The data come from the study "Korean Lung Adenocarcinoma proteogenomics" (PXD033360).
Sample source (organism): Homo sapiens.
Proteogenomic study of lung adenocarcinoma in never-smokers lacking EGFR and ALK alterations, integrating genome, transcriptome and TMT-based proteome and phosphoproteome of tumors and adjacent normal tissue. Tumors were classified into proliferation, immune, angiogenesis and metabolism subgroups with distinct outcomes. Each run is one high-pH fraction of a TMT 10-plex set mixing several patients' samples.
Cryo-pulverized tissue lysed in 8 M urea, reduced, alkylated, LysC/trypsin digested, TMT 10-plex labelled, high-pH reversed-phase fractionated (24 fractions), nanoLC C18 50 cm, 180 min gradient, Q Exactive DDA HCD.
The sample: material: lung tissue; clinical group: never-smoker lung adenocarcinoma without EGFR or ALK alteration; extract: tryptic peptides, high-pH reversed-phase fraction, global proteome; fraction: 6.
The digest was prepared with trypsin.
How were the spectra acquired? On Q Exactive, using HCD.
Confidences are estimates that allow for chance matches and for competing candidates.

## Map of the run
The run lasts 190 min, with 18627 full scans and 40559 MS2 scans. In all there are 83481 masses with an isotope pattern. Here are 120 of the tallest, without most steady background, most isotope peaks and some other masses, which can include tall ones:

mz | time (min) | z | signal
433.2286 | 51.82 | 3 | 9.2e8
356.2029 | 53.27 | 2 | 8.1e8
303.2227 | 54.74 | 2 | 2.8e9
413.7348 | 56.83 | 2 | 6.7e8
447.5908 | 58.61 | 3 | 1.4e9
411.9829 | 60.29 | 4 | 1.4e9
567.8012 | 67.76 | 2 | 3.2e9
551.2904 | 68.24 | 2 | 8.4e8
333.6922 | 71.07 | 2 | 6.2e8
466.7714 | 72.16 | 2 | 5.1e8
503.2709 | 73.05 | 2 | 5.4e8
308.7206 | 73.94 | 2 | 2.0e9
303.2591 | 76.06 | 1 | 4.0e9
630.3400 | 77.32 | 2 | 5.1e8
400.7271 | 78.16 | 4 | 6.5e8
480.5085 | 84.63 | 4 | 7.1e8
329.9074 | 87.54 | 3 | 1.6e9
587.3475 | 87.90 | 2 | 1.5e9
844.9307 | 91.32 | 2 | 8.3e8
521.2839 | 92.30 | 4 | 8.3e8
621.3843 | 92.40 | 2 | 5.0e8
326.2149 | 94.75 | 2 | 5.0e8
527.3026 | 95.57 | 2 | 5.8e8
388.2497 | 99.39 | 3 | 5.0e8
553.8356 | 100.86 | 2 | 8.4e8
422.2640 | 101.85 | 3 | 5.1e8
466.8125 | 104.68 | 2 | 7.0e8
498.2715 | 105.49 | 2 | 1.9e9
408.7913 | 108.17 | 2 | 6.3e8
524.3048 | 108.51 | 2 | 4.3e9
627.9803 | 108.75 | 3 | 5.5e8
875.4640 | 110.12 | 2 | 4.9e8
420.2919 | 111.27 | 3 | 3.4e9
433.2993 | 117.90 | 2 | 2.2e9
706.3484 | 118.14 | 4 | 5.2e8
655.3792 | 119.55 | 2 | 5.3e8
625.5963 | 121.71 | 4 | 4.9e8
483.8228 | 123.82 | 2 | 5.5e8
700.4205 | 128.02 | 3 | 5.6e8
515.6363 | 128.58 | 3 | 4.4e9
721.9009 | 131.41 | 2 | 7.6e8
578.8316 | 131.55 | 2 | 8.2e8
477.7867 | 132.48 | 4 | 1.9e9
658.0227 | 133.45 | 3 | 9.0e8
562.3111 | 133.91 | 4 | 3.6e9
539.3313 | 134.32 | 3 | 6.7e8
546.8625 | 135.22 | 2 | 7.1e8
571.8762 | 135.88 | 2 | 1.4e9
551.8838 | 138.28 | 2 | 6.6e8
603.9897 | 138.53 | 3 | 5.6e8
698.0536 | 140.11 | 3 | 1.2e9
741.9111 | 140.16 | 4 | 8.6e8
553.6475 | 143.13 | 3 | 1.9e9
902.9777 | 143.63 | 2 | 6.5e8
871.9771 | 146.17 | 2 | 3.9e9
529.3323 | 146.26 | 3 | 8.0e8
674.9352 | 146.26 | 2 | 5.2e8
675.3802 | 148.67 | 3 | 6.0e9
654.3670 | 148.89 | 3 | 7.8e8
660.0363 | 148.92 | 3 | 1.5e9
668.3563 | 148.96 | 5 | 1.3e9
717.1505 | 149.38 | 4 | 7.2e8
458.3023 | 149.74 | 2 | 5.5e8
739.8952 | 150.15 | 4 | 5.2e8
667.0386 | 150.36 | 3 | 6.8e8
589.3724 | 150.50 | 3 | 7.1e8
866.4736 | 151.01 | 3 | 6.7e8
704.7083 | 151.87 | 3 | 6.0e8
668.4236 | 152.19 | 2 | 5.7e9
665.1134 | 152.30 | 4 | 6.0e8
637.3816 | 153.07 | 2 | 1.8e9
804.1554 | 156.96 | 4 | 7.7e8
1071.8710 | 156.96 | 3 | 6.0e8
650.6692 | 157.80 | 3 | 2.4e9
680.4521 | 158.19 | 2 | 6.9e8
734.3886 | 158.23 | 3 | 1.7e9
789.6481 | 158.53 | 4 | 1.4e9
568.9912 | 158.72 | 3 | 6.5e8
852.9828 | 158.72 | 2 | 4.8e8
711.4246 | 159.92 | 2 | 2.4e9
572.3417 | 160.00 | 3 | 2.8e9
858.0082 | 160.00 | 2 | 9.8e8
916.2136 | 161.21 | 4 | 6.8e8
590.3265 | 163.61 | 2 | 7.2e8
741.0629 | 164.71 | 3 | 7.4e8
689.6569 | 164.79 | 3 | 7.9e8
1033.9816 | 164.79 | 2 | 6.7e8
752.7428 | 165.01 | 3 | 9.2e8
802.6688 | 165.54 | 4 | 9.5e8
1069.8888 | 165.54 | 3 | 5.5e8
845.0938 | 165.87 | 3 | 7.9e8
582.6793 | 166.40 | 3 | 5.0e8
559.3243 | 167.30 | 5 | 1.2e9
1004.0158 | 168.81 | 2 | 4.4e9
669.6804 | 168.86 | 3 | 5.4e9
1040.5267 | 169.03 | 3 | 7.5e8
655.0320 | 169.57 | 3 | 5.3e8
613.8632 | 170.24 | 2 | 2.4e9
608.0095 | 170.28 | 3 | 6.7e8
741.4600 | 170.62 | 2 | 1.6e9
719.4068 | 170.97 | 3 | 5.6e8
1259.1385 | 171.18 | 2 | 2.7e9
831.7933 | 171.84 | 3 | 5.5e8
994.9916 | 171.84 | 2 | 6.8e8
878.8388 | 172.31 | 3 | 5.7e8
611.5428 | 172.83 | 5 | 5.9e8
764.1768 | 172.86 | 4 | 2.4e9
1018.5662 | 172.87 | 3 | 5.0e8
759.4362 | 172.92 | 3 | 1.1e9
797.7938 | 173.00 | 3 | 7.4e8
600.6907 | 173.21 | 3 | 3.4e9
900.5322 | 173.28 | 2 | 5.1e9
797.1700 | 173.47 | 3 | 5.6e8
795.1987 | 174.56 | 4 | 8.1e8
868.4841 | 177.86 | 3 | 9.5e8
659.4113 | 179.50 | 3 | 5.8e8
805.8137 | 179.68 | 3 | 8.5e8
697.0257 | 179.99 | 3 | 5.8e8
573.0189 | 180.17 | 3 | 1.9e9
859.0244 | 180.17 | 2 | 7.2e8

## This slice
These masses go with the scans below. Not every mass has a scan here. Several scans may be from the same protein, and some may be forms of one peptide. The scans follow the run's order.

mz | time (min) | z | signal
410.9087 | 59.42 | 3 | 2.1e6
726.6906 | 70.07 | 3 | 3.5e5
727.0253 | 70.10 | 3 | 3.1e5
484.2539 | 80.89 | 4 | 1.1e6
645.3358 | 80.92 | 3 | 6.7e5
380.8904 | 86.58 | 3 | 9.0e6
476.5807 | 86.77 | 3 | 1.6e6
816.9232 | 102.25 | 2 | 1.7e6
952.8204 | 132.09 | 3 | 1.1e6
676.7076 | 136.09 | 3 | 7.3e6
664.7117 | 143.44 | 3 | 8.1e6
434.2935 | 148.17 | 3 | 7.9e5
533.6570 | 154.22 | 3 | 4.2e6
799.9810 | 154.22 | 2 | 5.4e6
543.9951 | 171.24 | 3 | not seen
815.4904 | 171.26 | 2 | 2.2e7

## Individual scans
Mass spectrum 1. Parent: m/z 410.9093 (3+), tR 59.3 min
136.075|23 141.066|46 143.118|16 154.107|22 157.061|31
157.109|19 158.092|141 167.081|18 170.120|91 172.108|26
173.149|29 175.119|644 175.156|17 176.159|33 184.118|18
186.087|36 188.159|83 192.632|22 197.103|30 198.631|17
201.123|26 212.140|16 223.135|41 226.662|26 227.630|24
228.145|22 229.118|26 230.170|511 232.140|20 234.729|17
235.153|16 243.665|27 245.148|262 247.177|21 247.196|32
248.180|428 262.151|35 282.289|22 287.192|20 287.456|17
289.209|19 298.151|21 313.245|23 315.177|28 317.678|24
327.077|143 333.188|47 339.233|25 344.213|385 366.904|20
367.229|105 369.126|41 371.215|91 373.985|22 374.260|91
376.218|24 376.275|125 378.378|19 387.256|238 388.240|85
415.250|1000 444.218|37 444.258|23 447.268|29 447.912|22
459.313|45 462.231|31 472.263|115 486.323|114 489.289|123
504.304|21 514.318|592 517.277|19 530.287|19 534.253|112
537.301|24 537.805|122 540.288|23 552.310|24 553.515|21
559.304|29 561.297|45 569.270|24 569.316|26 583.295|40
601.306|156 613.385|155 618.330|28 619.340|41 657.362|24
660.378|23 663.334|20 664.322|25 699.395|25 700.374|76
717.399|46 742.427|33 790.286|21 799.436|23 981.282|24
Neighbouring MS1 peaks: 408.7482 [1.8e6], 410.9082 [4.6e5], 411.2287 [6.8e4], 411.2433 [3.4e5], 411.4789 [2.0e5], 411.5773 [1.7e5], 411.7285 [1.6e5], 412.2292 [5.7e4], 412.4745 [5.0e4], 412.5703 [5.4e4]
Best hit: (+229.16)-NAVVETGRR 0.99
Protein: Spectrin beta chain, non-erythrocytic 1 (SPTBN1, Q01082)
Peak assignments: 157.11 = y1-H2O+, 158.09 = y1-NH3+, 175.12 = y1+, 201.12 = VE-CO internal, 229.12 = VE internal, 230.17 = cleaved tag, 245.15 = y4++, 315.18 = TGR internal, 344.21 = b1+, 371.22 = y3-NH3+, 387.26 = a2+, 388.24 = y3+, 415.25 = b2+, 444.22 = ETGR internal, 444.26 = y8++, 472.26 = y4-NH3+, 486.32 = a3+, 489.29 = y4+, 514.32 = b3+, 601.31 = y5-NH3+, 613.39 = b4+, 618.33 = y5+, 699.40 = y6-H2O+, 700.37 = y6-NH3+, 717.40 = y6+, 742.43 = b5+, 799.44 = y7-NH3+

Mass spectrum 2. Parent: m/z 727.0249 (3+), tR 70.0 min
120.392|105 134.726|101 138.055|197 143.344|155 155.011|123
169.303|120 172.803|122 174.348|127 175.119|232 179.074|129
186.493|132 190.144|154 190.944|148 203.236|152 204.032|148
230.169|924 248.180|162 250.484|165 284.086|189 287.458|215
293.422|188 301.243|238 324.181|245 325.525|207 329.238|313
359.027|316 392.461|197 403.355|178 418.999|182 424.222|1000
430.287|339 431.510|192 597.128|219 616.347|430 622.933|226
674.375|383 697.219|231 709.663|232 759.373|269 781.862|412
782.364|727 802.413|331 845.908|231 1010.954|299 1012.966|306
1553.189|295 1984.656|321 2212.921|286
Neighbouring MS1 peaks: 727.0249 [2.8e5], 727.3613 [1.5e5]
Best hit: (+229.16)-VTADGEQTGQDAERTNTR at M+1 0.90
Protein: Laminin subunit alpha-2 (LAMA2, P24043)
Peak assignments: 175.12 = y1+, 230.17 = cleaved tag, 301.24 = a1+, 324.18 = y5++, 329.24 = b1+, 424.22 = y7++, 430.29 = b2+, 616.35 = b4+, 759.37 = y6-NH3+, 781.86 = y14++, 782.36 = y14++ M+1, 802.41 = b6+

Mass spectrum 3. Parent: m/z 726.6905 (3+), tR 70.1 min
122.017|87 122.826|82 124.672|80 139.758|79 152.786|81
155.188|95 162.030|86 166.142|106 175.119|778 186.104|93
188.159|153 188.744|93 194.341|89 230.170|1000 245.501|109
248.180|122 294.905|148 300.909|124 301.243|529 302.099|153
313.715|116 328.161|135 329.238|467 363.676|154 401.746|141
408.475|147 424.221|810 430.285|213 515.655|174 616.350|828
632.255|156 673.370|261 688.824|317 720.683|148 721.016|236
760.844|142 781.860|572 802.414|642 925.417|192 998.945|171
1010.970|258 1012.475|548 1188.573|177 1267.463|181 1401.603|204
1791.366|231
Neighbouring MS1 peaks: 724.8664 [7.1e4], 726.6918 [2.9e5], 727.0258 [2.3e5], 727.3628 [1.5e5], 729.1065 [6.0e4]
Best hit: (+229.16)-VTADGEQTGQDAERTNTR 0.90
Protein: Laminin subunit alpha-2 (LAMA2, P24043)
Peak assignments: 175.12 = y1+, 230.17 = cleaved tag, 301.24 = a1+, 302.10 = DGE internal, 329.24 = b1+, 424.22 = y7++, 430.29 = b2+, 616.35 = b4+, 673.37 = b5+, 688.82 = y12++, 720.68 = precursor-H2O+++, 721.02 = precursor-NH3+++, 781.86 = y14++, 802.41 = b6+, 925.42 = y17++

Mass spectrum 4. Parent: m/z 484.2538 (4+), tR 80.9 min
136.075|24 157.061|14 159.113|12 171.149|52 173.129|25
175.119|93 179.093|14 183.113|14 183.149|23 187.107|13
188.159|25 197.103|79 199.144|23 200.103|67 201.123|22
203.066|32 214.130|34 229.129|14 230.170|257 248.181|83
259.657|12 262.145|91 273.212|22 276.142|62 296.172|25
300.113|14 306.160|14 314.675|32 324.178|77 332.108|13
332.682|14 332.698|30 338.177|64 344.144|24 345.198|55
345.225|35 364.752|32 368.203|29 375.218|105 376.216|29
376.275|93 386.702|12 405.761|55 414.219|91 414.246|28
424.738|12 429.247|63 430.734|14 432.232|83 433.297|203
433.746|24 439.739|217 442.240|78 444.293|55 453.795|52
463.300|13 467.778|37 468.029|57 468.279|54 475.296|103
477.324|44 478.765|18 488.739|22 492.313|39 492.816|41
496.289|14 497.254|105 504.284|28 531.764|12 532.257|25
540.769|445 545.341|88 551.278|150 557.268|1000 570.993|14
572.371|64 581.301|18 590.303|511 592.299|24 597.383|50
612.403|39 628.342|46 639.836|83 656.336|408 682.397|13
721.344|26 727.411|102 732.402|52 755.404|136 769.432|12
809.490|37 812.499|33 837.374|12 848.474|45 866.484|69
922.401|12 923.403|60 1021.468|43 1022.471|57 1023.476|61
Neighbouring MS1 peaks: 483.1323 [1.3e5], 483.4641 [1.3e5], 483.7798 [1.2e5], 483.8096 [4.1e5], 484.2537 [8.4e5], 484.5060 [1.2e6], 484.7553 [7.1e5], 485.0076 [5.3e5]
Best hit: GRVEDVVVSDEC(+57.02)RGK(+229.16) 0.99
Protein: Glucosamine 6-phosphate N-acetyltransferase (GNPNAT1, Q96EK6)
Peak assignments: 159.11 = VS-CO internal, 171.15 = VV-CO internal, 187.11 = VS internal, 197.10 = b2-NH3+, 199.14 = VV internal, 203.07 = SD internal, 214.13 = b2+, 230.17 = cleaved tag, 296.17 = b3-NH3+, 332.11 = SDE internal, 344.14 = VED internal, 375.22 = y4++, 376.28 = y1+, 414.25 = a4+, 430.73 = y5-H2O++, 433.30 = y2+, 439.74 = y5++, 442.24 = b4+, 488.74 = y6-NH3++, 497.25 = y6++, 531.76 = y7-H2O++, 532.26 = y7-NH3++, 540.77 = y7++, 557.27 = b5+, 572.37 = y3-NH3+, 581.30 = y8-H2O++, 590.30 = y8++, 628.34 = a6+, 639.84 = y9++, 656.34 = b6+, 727.41 = a7+, 732.40 = y4-NH3+, 755.40 = b7+

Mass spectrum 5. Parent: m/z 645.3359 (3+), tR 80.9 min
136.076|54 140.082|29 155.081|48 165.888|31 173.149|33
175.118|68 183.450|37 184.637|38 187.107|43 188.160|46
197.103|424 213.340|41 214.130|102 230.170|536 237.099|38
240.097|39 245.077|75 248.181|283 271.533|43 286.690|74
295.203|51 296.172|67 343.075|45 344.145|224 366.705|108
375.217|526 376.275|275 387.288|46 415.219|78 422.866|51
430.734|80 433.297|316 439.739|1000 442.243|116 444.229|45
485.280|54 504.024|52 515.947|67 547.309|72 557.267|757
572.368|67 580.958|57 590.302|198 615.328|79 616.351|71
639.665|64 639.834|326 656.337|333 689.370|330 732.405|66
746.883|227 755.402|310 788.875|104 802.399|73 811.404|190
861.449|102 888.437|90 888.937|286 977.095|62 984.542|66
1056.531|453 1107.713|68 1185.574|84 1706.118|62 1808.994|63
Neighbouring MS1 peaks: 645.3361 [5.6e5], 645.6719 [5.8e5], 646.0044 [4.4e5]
The same neutral mass as scan 4, at another charge and at about the same time. The peaks in common include that scan's b6+, b7+, y1+, y2+, y4++, y5++, y8++ and y9++.
Best hit: GRVEDVVVSDEC(+57.02)RGK(+229.16) 0.99
Protein: Glucosamine 6-phosphate N-acetyltransferase (GNPNAT1, Q96EK6)
Peak assignments: 187.11 = VS internal, 197.10 = b2-NH3+, 214.13 = b2+, 230.17 = cleaved tag, 245.08 = ED internal, 286.69 = y3-NH3++, 295.20 = y3++, 296.17 = b3-NH3+, 344.15 = VED internal, 366.71 = y4-NH3++, 375.22 = y4++, 376.28 = y1+, 430.73 = y5-H2O++, 433.30 = y2+, 439.74 = y5++, 442.24 = b4+, 557.27 = b5+, 572.37 = y3-NH3+, 590.30 = y8++, 639.67 = precursor-NH3+++, 639.83 = y9++, 656.34 = b6+, 689.37 = y10++, 732.41 = y4-NH3+, 746.88 = y11++, 755.40 = b7+, 802.40 = y12-H2O++, 811.40 = y12++, 861.45 = y5-NH3+, 1056.53 = b10+, 1185.57 = b11+

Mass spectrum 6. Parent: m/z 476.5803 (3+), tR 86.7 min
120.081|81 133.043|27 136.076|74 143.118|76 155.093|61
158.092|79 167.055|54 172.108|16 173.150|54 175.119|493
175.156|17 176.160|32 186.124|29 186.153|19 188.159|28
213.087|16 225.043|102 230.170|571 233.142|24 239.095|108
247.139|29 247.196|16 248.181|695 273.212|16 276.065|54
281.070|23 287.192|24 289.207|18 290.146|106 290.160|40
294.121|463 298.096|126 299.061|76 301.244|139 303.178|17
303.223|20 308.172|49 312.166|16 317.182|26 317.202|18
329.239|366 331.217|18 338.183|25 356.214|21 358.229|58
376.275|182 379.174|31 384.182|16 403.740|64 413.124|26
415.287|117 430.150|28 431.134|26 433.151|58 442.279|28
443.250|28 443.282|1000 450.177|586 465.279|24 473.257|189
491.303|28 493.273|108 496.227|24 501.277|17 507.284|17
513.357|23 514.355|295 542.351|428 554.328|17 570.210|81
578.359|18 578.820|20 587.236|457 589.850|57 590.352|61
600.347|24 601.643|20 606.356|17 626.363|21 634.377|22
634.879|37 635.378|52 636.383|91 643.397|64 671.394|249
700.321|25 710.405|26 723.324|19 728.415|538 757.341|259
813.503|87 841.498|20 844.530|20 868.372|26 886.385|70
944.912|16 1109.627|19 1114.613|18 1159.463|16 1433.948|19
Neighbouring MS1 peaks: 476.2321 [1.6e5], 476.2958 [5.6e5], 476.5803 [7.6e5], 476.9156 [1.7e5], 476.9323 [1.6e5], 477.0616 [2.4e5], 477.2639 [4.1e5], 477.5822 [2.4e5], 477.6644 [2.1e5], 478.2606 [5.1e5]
Best hit: (+229.16)-VNVEGIHC(+57.02)DR 0.99
Protein: Laminin subunit alpha-2 (LAMA2, P24043)
Peak assignments: 133.04 = imm(C(cam)), 158.09 = y1-NH3+, 175.12 = y1+, 230.17 = cleaved tag, 276.07 = C(+57.02)D internal, 290.15 = y2+, 294.12 = y4++, 298.10 = HC(+57.02) internal, 301.24 = a1+, 308.17 = GIH internal, 329.24 = b1+, 379.17 = y6++, 413.12 = HC(+57.02)D internal, 415.29 = a2+, 433.15 = y3-NH3+, 443.28 = b2+, 450.18 = y3+, 514.36 = a3+, 542.35 = b3+, 570.21 = y4-NH3+, 587.24 = y4+, 643.40 = a4+, 671.39 = b4+, 700.32 = y5+, 710.41 = b5-H2O+, 728.42 = b5+, 757.34 = y6+, 813.50 = a6+, 841.50 = b6+, 868.37 = y7-H2O+, 886.39 = y7+

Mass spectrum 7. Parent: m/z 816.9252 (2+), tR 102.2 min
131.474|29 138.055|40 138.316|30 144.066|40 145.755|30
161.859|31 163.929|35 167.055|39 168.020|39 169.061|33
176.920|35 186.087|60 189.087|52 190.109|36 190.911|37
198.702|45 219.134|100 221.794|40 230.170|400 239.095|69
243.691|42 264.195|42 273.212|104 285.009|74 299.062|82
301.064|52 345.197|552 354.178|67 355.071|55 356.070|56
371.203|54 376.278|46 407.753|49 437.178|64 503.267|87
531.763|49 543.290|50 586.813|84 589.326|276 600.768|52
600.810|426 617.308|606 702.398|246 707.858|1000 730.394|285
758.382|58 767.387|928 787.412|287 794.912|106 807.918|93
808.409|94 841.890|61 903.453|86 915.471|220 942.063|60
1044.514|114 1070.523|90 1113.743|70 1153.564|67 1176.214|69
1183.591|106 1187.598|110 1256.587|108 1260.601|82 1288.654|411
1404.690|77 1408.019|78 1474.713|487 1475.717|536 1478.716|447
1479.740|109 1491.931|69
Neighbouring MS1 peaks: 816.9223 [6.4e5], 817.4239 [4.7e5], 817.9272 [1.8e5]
Best hit: (+229.16)-DTGNIGQERVDTV 0.99
Protein: Spectrin beta chain, non-erythrocytic 1 (SPTBN1, Q01082)
Peak assignments: 186.09 = GQ internal, 219.13 = y2+, 230.17 = cleaved tag, 345.20 = b1+, 371.20 = RVD internal, 503.27 = b3+, 589.33 = y5+, 600.81 = b9++, 617.31 = b4+, 702.40 = a5+, 707.86 = b11++, 730.39 = b5+, 758.38 = b12++, 787.41 = b6+, 807.92 = precursor-H2O++, 808.41 = precursor-NH3++, 903.45 = y8+, 915.47 = b7+, 1044.51 = b8+, 1183.59 = b9-NH3+, 1187.60 = y11+, 1288.65 = y12+

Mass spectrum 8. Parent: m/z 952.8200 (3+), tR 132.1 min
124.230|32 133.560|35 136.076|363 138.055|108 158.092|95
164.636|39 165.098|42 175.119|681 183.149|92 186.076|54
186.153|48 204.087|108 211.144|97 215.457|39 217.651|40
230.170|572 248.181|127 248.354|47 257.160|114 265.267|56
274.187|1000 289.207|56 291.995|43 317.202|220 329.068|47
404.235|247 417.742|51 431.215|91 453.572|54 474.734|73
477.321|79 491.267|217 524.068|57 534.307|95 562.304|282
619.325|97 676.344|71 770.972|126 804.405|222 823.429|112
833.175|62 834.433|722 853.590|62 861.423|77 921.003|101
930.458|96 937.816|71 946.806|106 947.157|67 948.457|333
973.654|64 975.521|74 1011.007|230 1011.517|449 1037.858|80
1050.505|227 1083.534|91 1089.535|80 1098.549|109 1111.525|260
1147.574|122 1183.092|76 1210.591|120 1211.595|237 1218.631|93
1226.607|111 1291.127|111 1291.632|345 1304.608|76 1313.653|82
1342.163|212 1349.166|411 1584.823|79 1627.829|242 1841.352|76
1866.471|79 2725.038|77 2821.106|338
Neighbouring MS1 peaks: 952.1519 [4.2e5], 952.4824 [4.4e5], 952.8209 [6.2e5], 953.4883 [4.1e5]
Best hit: (+229.16)-SSSAGGQGSYVPLLRDTDSSVASEVR at M+2 0.99
Protein: Lipolysis-stimulated lipoprotein receptor (LSR, Q86X29)
Peak assignments: 136.08 = imm(Y), 158.09 = y1-NH3+, 175.12 = y1+, 183.15 = PL-CO internal, 211.14 = PL internal, 230.17 = cleaved tag, 257.16 = y2-NH3+, 274.19 = y2+, 289.21 = a1+, 317.20 = b1+, 404.24 = b2+, 491.27 = b3+, 534.31 = a4+, 562.30 = b4+, 619.33 = b5+, 676.34 = b6+, 804.41 = b7+, 834.43 = y8+, 861.42 = b8+, 930.46 = b9-H2O+, 948.46 = b9+, 1011.01 = b18++, 1011.52 = b18++ M+1, 1050.51 = y10+, 1089.54 = b20-NH3++, 1111.53 = b10+, 1147.57 = b21++, 1183.09 = b22++, 1210.59 = b11+, 1211.60 = b11+ M+1, 1226.61 = b23++, 1291.13 = b24++, 1291.63 = b24++ M+1, 1304.61 = y12-NH3+, 1627.83 = y15-NH3+

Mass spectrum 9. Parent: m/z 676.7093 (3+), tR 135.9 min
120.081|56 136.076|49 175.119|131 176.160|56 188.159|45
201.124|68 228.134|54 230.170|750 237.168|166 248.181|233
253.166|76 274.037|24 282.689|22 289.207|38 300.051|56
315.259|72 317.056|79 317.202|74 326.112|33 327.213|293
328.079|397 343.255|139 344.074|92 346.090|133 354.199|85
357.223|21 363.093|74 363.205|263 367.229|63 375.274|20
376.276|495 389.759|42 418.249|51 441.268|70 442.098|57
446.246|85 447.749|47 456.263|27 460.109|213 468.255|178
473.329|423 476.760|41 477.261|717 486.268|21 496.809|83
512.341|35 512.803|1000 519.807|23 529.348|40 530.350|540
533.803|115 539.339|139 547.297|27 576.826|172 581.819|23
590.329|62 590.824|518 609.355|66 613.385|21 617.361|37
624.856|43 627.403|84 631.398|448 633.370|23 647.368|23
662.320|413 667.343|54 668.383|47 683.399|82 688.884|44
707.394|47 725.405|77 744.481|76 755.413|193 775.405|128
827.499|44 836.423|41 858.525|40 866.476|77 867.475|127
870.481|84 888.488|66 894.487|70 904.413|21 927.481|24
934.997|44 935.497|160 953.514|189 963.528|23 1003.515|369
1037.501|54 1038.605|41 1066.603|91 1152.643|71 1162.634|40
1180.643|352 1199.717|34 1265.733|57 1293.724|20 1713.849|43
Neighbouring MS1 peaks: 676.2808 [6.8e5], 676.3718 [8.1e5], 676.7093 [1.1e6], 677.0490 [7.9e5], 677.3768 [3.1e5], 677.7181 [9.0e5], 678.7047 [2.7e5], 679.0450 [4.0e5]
Best hit: (+229.16)-SETDLLDIRSEYK(+229.16) at M+1 0.99
Protein: Annexin A11 (ANXA11, P50995)
Peak assignments: 136.08 = imm(Y), 230.17 = cleaved tag, 289.21 = a1+, 317.20 = b1+, 357.22 = IRS internal, 376.28 = y1+, 418.25 = a2+, 446.25 = b2+, 447.75 = y5-NH3++, 456.26 = y5++, 486.27 = IRSE internal, 512.80 = y6++, 539.34 = y2+, 547.30 = b3+, 662.32 = b4+, 668.38 = y3+, 683.40 = y9++, 755.41 = y4+, 775.41 = b5+, 870.48 = b6-H2O+, 888.49 = b6+, 894.49 = y5-NH3+, 1003.52 = b7+

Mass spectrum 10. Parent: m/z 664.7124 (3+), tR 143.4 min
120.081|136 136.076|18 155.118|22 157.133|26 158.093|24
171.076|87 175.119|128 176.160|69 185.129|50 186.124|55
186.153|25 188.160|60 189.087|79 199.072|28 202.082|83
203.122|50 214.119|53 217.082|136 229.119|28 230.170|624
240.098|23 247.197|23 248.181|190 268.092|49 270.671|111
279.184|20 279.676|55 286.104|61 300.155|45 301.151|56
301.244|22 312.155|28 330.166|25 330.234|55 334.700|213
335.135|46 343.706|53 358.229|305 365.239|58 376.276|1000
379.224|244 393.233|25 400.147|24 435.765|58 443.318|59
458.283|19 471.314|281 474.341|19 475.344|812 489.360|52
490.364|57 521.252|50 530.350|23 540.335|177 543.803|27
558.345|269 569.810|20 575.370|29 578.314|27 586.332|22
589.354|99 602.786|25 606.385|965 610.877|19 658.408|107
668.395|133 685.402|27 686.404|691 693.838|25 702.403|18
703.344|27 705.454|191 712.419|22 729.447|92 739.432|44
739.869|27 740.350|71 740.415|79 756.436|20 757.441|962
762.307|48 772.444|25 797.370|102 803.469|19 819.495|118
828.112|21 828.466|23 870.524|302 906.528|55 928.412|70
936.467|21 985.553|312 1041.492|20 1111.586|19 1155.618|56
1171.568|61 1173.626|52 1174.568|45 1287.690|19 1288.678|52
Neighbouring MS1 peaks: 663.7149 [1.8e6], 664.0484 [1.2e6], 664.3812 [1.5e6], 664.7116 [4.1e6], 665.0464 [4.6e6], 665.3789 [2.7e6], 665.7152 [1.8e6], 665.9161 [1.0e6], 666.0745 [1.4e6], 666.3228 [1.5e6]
Best hit: (+229.16)-QLSQALDTSNVMVK(+229.16) 0.99
Protein: Inverted formin-2 (INF2, Q27J81)
Peak assignments: 157.13 = AL-CO internal, 171.08 = TS-H2O internal, 185.13 = AL internal, 186.12 = NV-CO internal, 189.09 = TS internal, 199.07 = DT-H2O internal, 202.08 = SN internal, 214.12 = NV internal, 217.08 = DT internal, 229.12 = LD internal, 230.17 = cleaved tag, 300.16 = ALD internal, 301.15 = SNV internal, 312.16 = LDT-H2O internal, 330.17 = LDT internal, 330.23 = a1+, 358.23 = b1+, 376.28 = y1+, 443.32 = a2+, 471.31 = b2+, 475.34 = y2+, 530.35 = a3+, 540.34 = b3-H2O+, 558.35 = b3+, 589.35 = y3-NH3+, 606.39 = y3+, 658.41 = a4+, 668.40 = b4-H2O+, 686.40 = b4+, 705.45 = y4+, 729.45 = a5+, 739.43 = b5-H2O+, 740.42 = b5-NH3+, 757.44 = b5+, 819.50 = y5+, 870.52 = b6+, 906.53 = y6+, 985.55 = b7+, 1155.62 = b9-H2O+, 1173.63 = b9+

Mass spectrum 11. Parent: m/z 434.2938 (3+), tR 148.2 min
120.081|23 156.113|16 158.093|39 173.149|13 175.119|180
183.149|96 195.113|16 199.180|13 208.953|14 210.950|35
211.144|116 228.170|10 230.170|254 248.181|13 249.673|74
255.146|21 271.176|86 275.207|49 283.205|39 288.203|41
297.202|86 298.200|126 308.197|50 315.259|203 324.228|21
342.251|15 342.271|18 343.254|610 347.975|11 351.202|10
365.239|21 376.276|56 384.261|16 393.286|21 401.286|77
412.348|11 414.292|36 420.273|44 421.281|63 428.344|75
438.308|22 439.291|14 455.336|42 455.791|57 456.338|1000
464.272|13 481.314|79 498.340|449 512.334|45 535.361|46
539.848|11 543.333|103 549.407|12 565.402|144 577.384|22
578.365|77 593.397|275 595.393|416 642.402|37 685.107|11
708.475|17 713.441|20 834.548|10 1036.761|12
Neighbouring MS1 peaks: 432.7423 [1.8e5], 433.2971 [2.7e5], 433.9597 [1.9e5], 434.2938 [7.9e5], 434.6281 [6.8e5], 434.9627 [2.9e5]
Best hit: (+229.16)-IIHLPPLIR 0.99
Protein: Immunoglobulin-like domain-containing receptor 1 (ILDR1, Q86SU0)
Peak assignments: 158.09 = y1-NH3+, 175.12 = y1+, 183.15 = LP-CO internal, 195.11 = PP internal, 211.14 = LP internal, 230.17 = cleaved tag, 249.67 = y4++, 271.18 = y2-NH3+, 288.20 = y2+, 297.20 = b3++, 298.20 = y5++, 308.20 = LPP internal, 315.26 = a1+, 324.23 = PLI internal, 343.25 = b1+, 384.26 = y3-NH3+, 401.29 = y3+, 421.28 = LPPL internal, 428.34 = a2+, 456.34 = b2+, 481.31 = y4-NH3+, 498.34 = y4+, 565.40 = a3+, 578.37 = y5-NH3+, 593.40 = b3+, 595.39 = y5+, 708.48 = y6+

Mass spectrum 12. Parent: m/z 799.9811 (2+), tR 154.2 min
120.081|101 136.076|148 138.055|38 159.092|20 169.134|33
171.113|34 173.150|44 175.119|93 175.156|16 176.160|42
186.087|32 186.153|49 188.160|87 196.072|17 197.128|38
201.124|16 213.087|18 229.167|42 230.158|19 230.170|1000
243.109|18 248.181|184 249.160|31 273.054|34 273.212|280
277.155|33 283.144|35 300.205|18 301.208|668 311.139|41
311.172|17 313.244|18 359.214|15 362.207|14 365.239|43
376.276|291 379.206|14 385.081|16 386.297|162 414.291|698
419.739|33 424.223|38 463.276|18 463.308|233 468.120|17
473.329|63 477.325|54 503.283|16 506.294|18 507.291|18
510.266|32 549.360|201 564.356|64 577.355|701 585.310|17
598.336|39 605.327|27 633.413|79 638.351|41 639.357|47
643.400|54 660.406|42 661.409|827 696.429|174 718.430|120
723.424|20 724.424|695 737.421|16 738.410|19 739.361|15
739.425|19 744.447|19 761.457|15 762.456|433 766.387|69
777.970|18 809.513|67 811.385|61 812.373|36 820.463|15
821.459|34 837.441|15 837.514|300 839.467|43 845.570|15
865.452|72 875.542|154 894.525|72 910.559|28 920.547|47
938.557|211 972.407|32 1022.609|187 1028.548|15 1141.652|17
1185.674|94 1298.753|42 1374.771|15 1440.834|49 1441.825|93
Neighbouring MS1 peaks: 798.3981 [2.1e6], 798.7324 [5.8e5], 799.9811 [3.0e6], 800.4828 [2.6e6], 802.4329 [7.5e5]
Best hit: (+229.16)-ALYFITPTSK(+229.16) 0.99
Protein: Syntaxin-binding protein 3 (STXBP3, O00186)
Peak assignments: 120.08 = imm(F), 136.08 = imm(Y), 230.17 = cleaved tag, 249.16 = LY-CO internal, 273.21 = a1+, 277.16 = LY internal, 283.14 = YF-CO internal, 301.21 = b1+, 311.14 = YF internal, 362.21 = FIT internal, 376.28 = y1+, 386.30 = a2+, 414.29 = b2+, 424.22 = LYF internal, 463.31 = y2+, 549.36 = a3+, 564.36 = y3+, 577.36 = b3+, 643.40 = y4-H2O+, 661.41 = y4+, 696.43 = a4+, 724.42 = b4+, 744.45 = y5-H2O+, 762.46 = y5+, 809.51 = a5+, 837.51 = b5+, 875.54 = y6+, 910.56 = a6+, 920.55 = b6-H2O+, 938.56 = b6+, 1022.61 = y7+, 1185.67 = y8+, 1298.75 = y9+

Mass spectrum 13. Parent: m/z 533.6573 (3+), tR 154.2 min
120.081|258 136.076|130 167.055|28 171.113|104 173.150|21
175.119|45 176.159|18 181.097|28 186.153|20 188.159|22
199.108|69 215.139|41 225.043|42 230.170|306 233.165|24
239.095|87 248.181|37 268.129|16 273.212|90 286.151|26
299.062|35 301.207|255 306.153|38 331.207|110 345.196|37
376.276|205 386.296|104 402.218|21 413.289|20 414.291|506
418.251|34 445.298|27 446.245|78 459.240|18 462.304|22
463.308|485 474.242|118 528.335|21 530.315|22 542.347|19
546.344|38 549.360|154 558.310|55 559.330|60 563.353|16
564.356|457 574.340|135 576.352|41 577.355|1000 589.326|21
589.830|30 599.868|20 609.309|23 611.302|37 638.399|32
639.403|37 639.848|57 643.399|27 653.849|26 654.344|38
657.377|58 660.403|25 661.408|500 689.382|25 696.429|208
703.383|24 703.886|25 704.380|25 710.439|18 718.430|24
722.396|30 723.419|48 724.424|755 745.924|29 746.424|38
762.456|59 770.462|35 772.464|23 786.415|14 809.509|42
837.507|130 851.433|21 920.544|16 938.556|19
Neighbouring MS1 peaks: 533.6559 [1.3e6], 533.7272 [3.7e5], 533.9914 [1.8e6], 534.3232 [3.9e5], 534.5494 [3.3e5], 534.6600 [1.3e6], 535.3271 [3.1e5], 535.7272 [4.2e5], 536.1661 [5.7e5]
The same neutral mass as scan 12, in a different charge state and at about the same time. The peaks in common include that scan's b4+, b5+, b6+, y1+, y2+, y3+, y4+ and y5+.
Best hit: (+229.16)-ALYFITPTSK(+229.16) 0.99
Protein: Syntaxin-binding protein 3 (STXBP3, O00186)
Peak assignments: 120.08 = imm(F), 136.08 = imm(Y), 171.11 = TP-CO internal, 181.10 = TP-H2O internal, 199.11 = TP internal, 215.14 = IT internal, 230.17 = cleaved tag, 273.21 = a1+, 301.21 = b1+, 331.21 = y4++, 376.28 = y1+, 386.30 = a2+, 414.29 = b2+, 445.30 = y2-H2O+, 463.31 = y2+, 546.34 = y3-H2O+, 549.36 = a3+, 564.36 = y3+, 577.36 = b3+, 643.40 = y4-H2O+, 661.41 = y4+, 696.43 = a4+, 724.42 = b4+, 762.46 = y5+, 809.51 = a5+, 837.51 = b5+, 920.54 = b6-H2O+, 938.56 = b6+

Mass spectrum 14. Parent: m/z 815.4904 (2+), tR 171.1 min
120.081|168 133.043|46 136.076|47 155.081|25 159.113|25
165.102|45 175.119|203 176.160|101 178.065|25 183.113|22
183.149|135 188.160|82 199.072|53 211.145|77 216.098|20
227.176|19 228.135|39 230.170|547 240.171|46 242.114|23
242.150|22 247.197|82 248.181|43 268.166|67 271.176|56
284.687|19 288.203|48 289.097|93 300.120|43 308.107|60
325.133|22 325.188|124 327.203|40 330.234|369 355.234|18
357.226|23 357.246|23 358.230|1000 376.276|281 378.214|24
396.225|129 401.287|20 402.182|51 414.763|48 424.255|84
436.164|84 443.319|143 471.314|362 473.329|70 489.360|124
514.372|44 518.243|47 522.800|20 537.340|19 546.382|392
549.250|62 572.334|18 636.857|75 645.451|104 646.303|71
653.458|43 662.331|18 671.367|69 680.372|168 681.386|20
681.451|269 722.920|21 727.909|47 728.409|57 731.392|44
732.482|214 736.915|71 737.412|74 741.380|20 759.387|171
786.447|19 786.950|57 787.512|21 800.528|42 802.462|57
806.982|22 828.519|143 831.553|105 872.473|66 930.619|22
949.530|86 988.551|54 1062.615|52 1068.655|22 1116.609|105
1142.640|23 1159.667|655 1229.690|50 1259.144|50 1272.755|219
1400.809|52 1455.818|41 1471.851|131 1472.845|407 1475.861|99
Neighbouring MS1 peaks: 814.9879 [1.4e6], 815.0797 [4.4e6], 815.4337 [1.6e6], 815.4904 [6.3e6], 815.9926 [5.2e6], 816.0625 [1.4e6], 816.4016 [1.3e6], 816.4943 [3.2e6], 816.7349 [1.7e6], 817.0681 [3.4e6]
Best hit: (+229.16)-QLPIFC(+57.02)QLILR 0.99
Protein: Inverted formin-2 (INF2, Q27J81)
Peak assignments: 120.08 = imm(F), 133.04 = imm(C(cam)), 175.12 = y1+, 183.15 = LP-CO internal, 211.15 = LP internal, 227.18 = LI internal, 230.17 = cleaved tag, 242.15 = QL internal, 271.18 = y2-NH3+, 288.20 = y2+, 289.10 = C(+57.02)Q internal, 308.11 = FC(+57.02) internal, 330.23 = a1+, 355.23 = QLI internal, 358.23 = b1+, 401.29 = y3+, 402.18 = C(+57.02)QL internal, 436.16 = FC(+57.02)Q internal, 443.32 = a2+, 471.31 = b2+, 514.37 = y4+, 518.24 = PIFC(+57.02) internal, 549.25 = IFC(+57.02)Q internal, 646.30 = PIFC(+57.02)Q internal, 653.46 = a4+, 681.45 = b4+, 759.39 = PIFC(+57.02)QL internal, 800.53 = a5+, 802.46 = y6+, 806.98 = precursor-NH3++, 828.52 = b5+, 949.53 = y7+, 988.55 = b6+, 1062.62 = y8+, 1116.61 = b7+, 1142.64 = y9-NH3+, 1159.67 = y9+, 1229.69 = b8+, 1272.76 = y10+

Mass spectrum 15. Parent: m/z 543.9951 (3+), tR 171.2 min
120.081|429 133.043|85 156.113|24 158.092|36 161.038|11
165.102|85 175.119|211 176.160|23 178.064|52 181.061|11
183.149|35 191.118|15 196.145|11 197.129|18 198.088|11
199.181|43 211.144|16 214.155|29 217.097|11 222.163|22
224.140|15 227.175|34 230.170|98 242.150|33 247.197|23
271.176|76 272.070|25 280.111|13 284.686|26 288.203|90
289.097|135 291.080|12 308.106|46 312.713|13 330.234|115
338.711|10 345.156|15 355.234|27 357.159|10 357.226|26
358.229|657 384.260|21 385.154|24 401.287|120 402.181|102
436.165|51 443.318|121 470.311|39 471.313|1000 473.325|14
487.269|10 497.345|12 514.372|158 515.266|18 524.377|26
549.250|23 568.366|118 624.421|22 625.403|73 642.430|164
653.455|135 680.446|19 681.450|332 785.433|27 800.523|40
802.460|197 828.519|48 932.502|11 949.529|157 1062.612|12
Same neutral mass as scan 14, in a different charge state and at about the same time. The peaks in common include scan 14's b5+, y1+, y2+, y3+, y4+, y6+, y7+ and y8+.
Best hit: (+229.16)-QLPIFC(+57.02)QLILR 0.99
Protein: Inverted formin-2 (INF2, Q27J81)
Peak assignments: 120.08 = imm(F), 133.04 = imm(C(cam)), 158.09 = y1-NH3+, 175.12 = y1+, 183.15 = LP-CO internal, 199.18 = LI-CO internal, 211.14 = LP internal, 214.16 = QL-CO internal, 227.18 = LI internal, 230.17 = cleaved tag, 242.15 = QL internal, 271.18 = y2-NH3+, 280.11 = FC(+57.02)-CO internal, 288.20 = y2+, 289.10 = C(+57.02)Q internal, 308.11 = FC(+57.02) internal, 330.23 = a1+, 355.23 = QLI internal, 358.23 = b1+, 384.26 = y3-NH3+, 401.29 = y3+, 402.18 = C(+57.02)QL internal, 436.17 = FC(+57.02)Q internal, 443.32 = a2+, 471.31 = b2+, 497.35 = y4-NH3+, 514.37 = y4+, 515.27 = C(+57.02)QLI internal, 549.25 = IFC(+57.02)Q internal, 568.37 = b3+, 625.40 = y5-NH3+, 642.43 = y5+, 653.46 = a4+, 681.45 = b4+, 785.43 = y6-NH3+, 800.52 = a5+, 802.46 = y6+, 828.52 = b5+, 932.50 = y7-NH3+, 949.53 = y7+, 1062.61 = y8+

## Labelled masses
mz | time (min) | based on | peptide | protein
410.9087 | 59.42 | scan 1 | (+229.16)-NAVVETGRR | SPTBN1
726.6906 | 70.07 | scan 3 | (+229.16)-VTADGEQTGQDAERTNTR | LAMA2
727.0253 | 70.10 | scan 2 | (+229.16)-VTADGEQTGQDAERTNTR at M+1 | LAMA2
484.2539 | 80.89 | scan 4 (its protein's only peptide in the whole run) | GRVEDVVVSDEC(+57.02)RGK(+229.16) | GNPNAT1 (rests on one peptide)
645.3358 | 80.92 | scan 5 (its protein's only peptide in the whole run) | GRVEDVVVSDEC(+57.02)RGK(+229.16) | GNPNAT1 (rests on one peptide)
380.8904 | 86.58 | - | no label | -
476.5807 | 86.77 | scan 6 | (+229.16)-VNVEGIHC(+57.02)DR | LAMA2
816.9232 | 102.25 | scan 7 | (+229.16)-DTGNIGQERVDTV | SPTBN1
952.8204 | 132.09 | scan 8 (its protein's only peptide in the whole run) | (+229.16)-SSSAGGQGSYVPLLRDTDSSVASEVR at M+2 | LSR (rests on one peptide)
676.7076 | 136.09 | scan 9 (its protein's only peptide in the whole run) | (+229.16)-SETDLLDIRSEYK(+229.16) at M+1 | ANXA11 (rests on one peptide)
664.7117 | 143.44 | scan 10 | (+229.16)-QLSQALDTSNVMVK(+229.16) | INF2
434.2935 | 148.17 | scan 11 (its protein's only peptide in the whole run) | (+229.16)-IIHLPPLIR | ILDR1 (rests on one peptide)
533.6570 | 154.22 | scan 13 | (+229.16)-ALYFITPTSK(+229.16) | STXBP3
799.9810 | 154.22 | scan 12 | (+229.16)-ALYFITPTSK(+229.16) | STXBP3
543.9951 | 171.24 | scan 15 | (+229.16)-QLPIFC(+57.02)QLILR | INF2
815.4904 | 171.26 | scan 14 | (+229.16)-QLPIFC(+57.02)QLILR | INF2

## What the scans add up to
- Scans 1 and 7: 2 peptides of Spectrin beta chain, non-erythrocytic 1 (SPTBN1, Q01082). These scans cover residues 1226-1234 and 1746-1758 of its 2364 residues.
- Scans 2, 3 and 6: 2 peptides of Laminin subunit alpha-2 (LAMA2, P24043). These scans cover residues 1138-1147 and 1657-1674 of its 3122 residues.
- Scans 10, 14 and 15: 2 peptides of Inverted formin-2 (INF2, Q27J81). These scans cover residues 127-140 and 753-763 of its 1249 residues.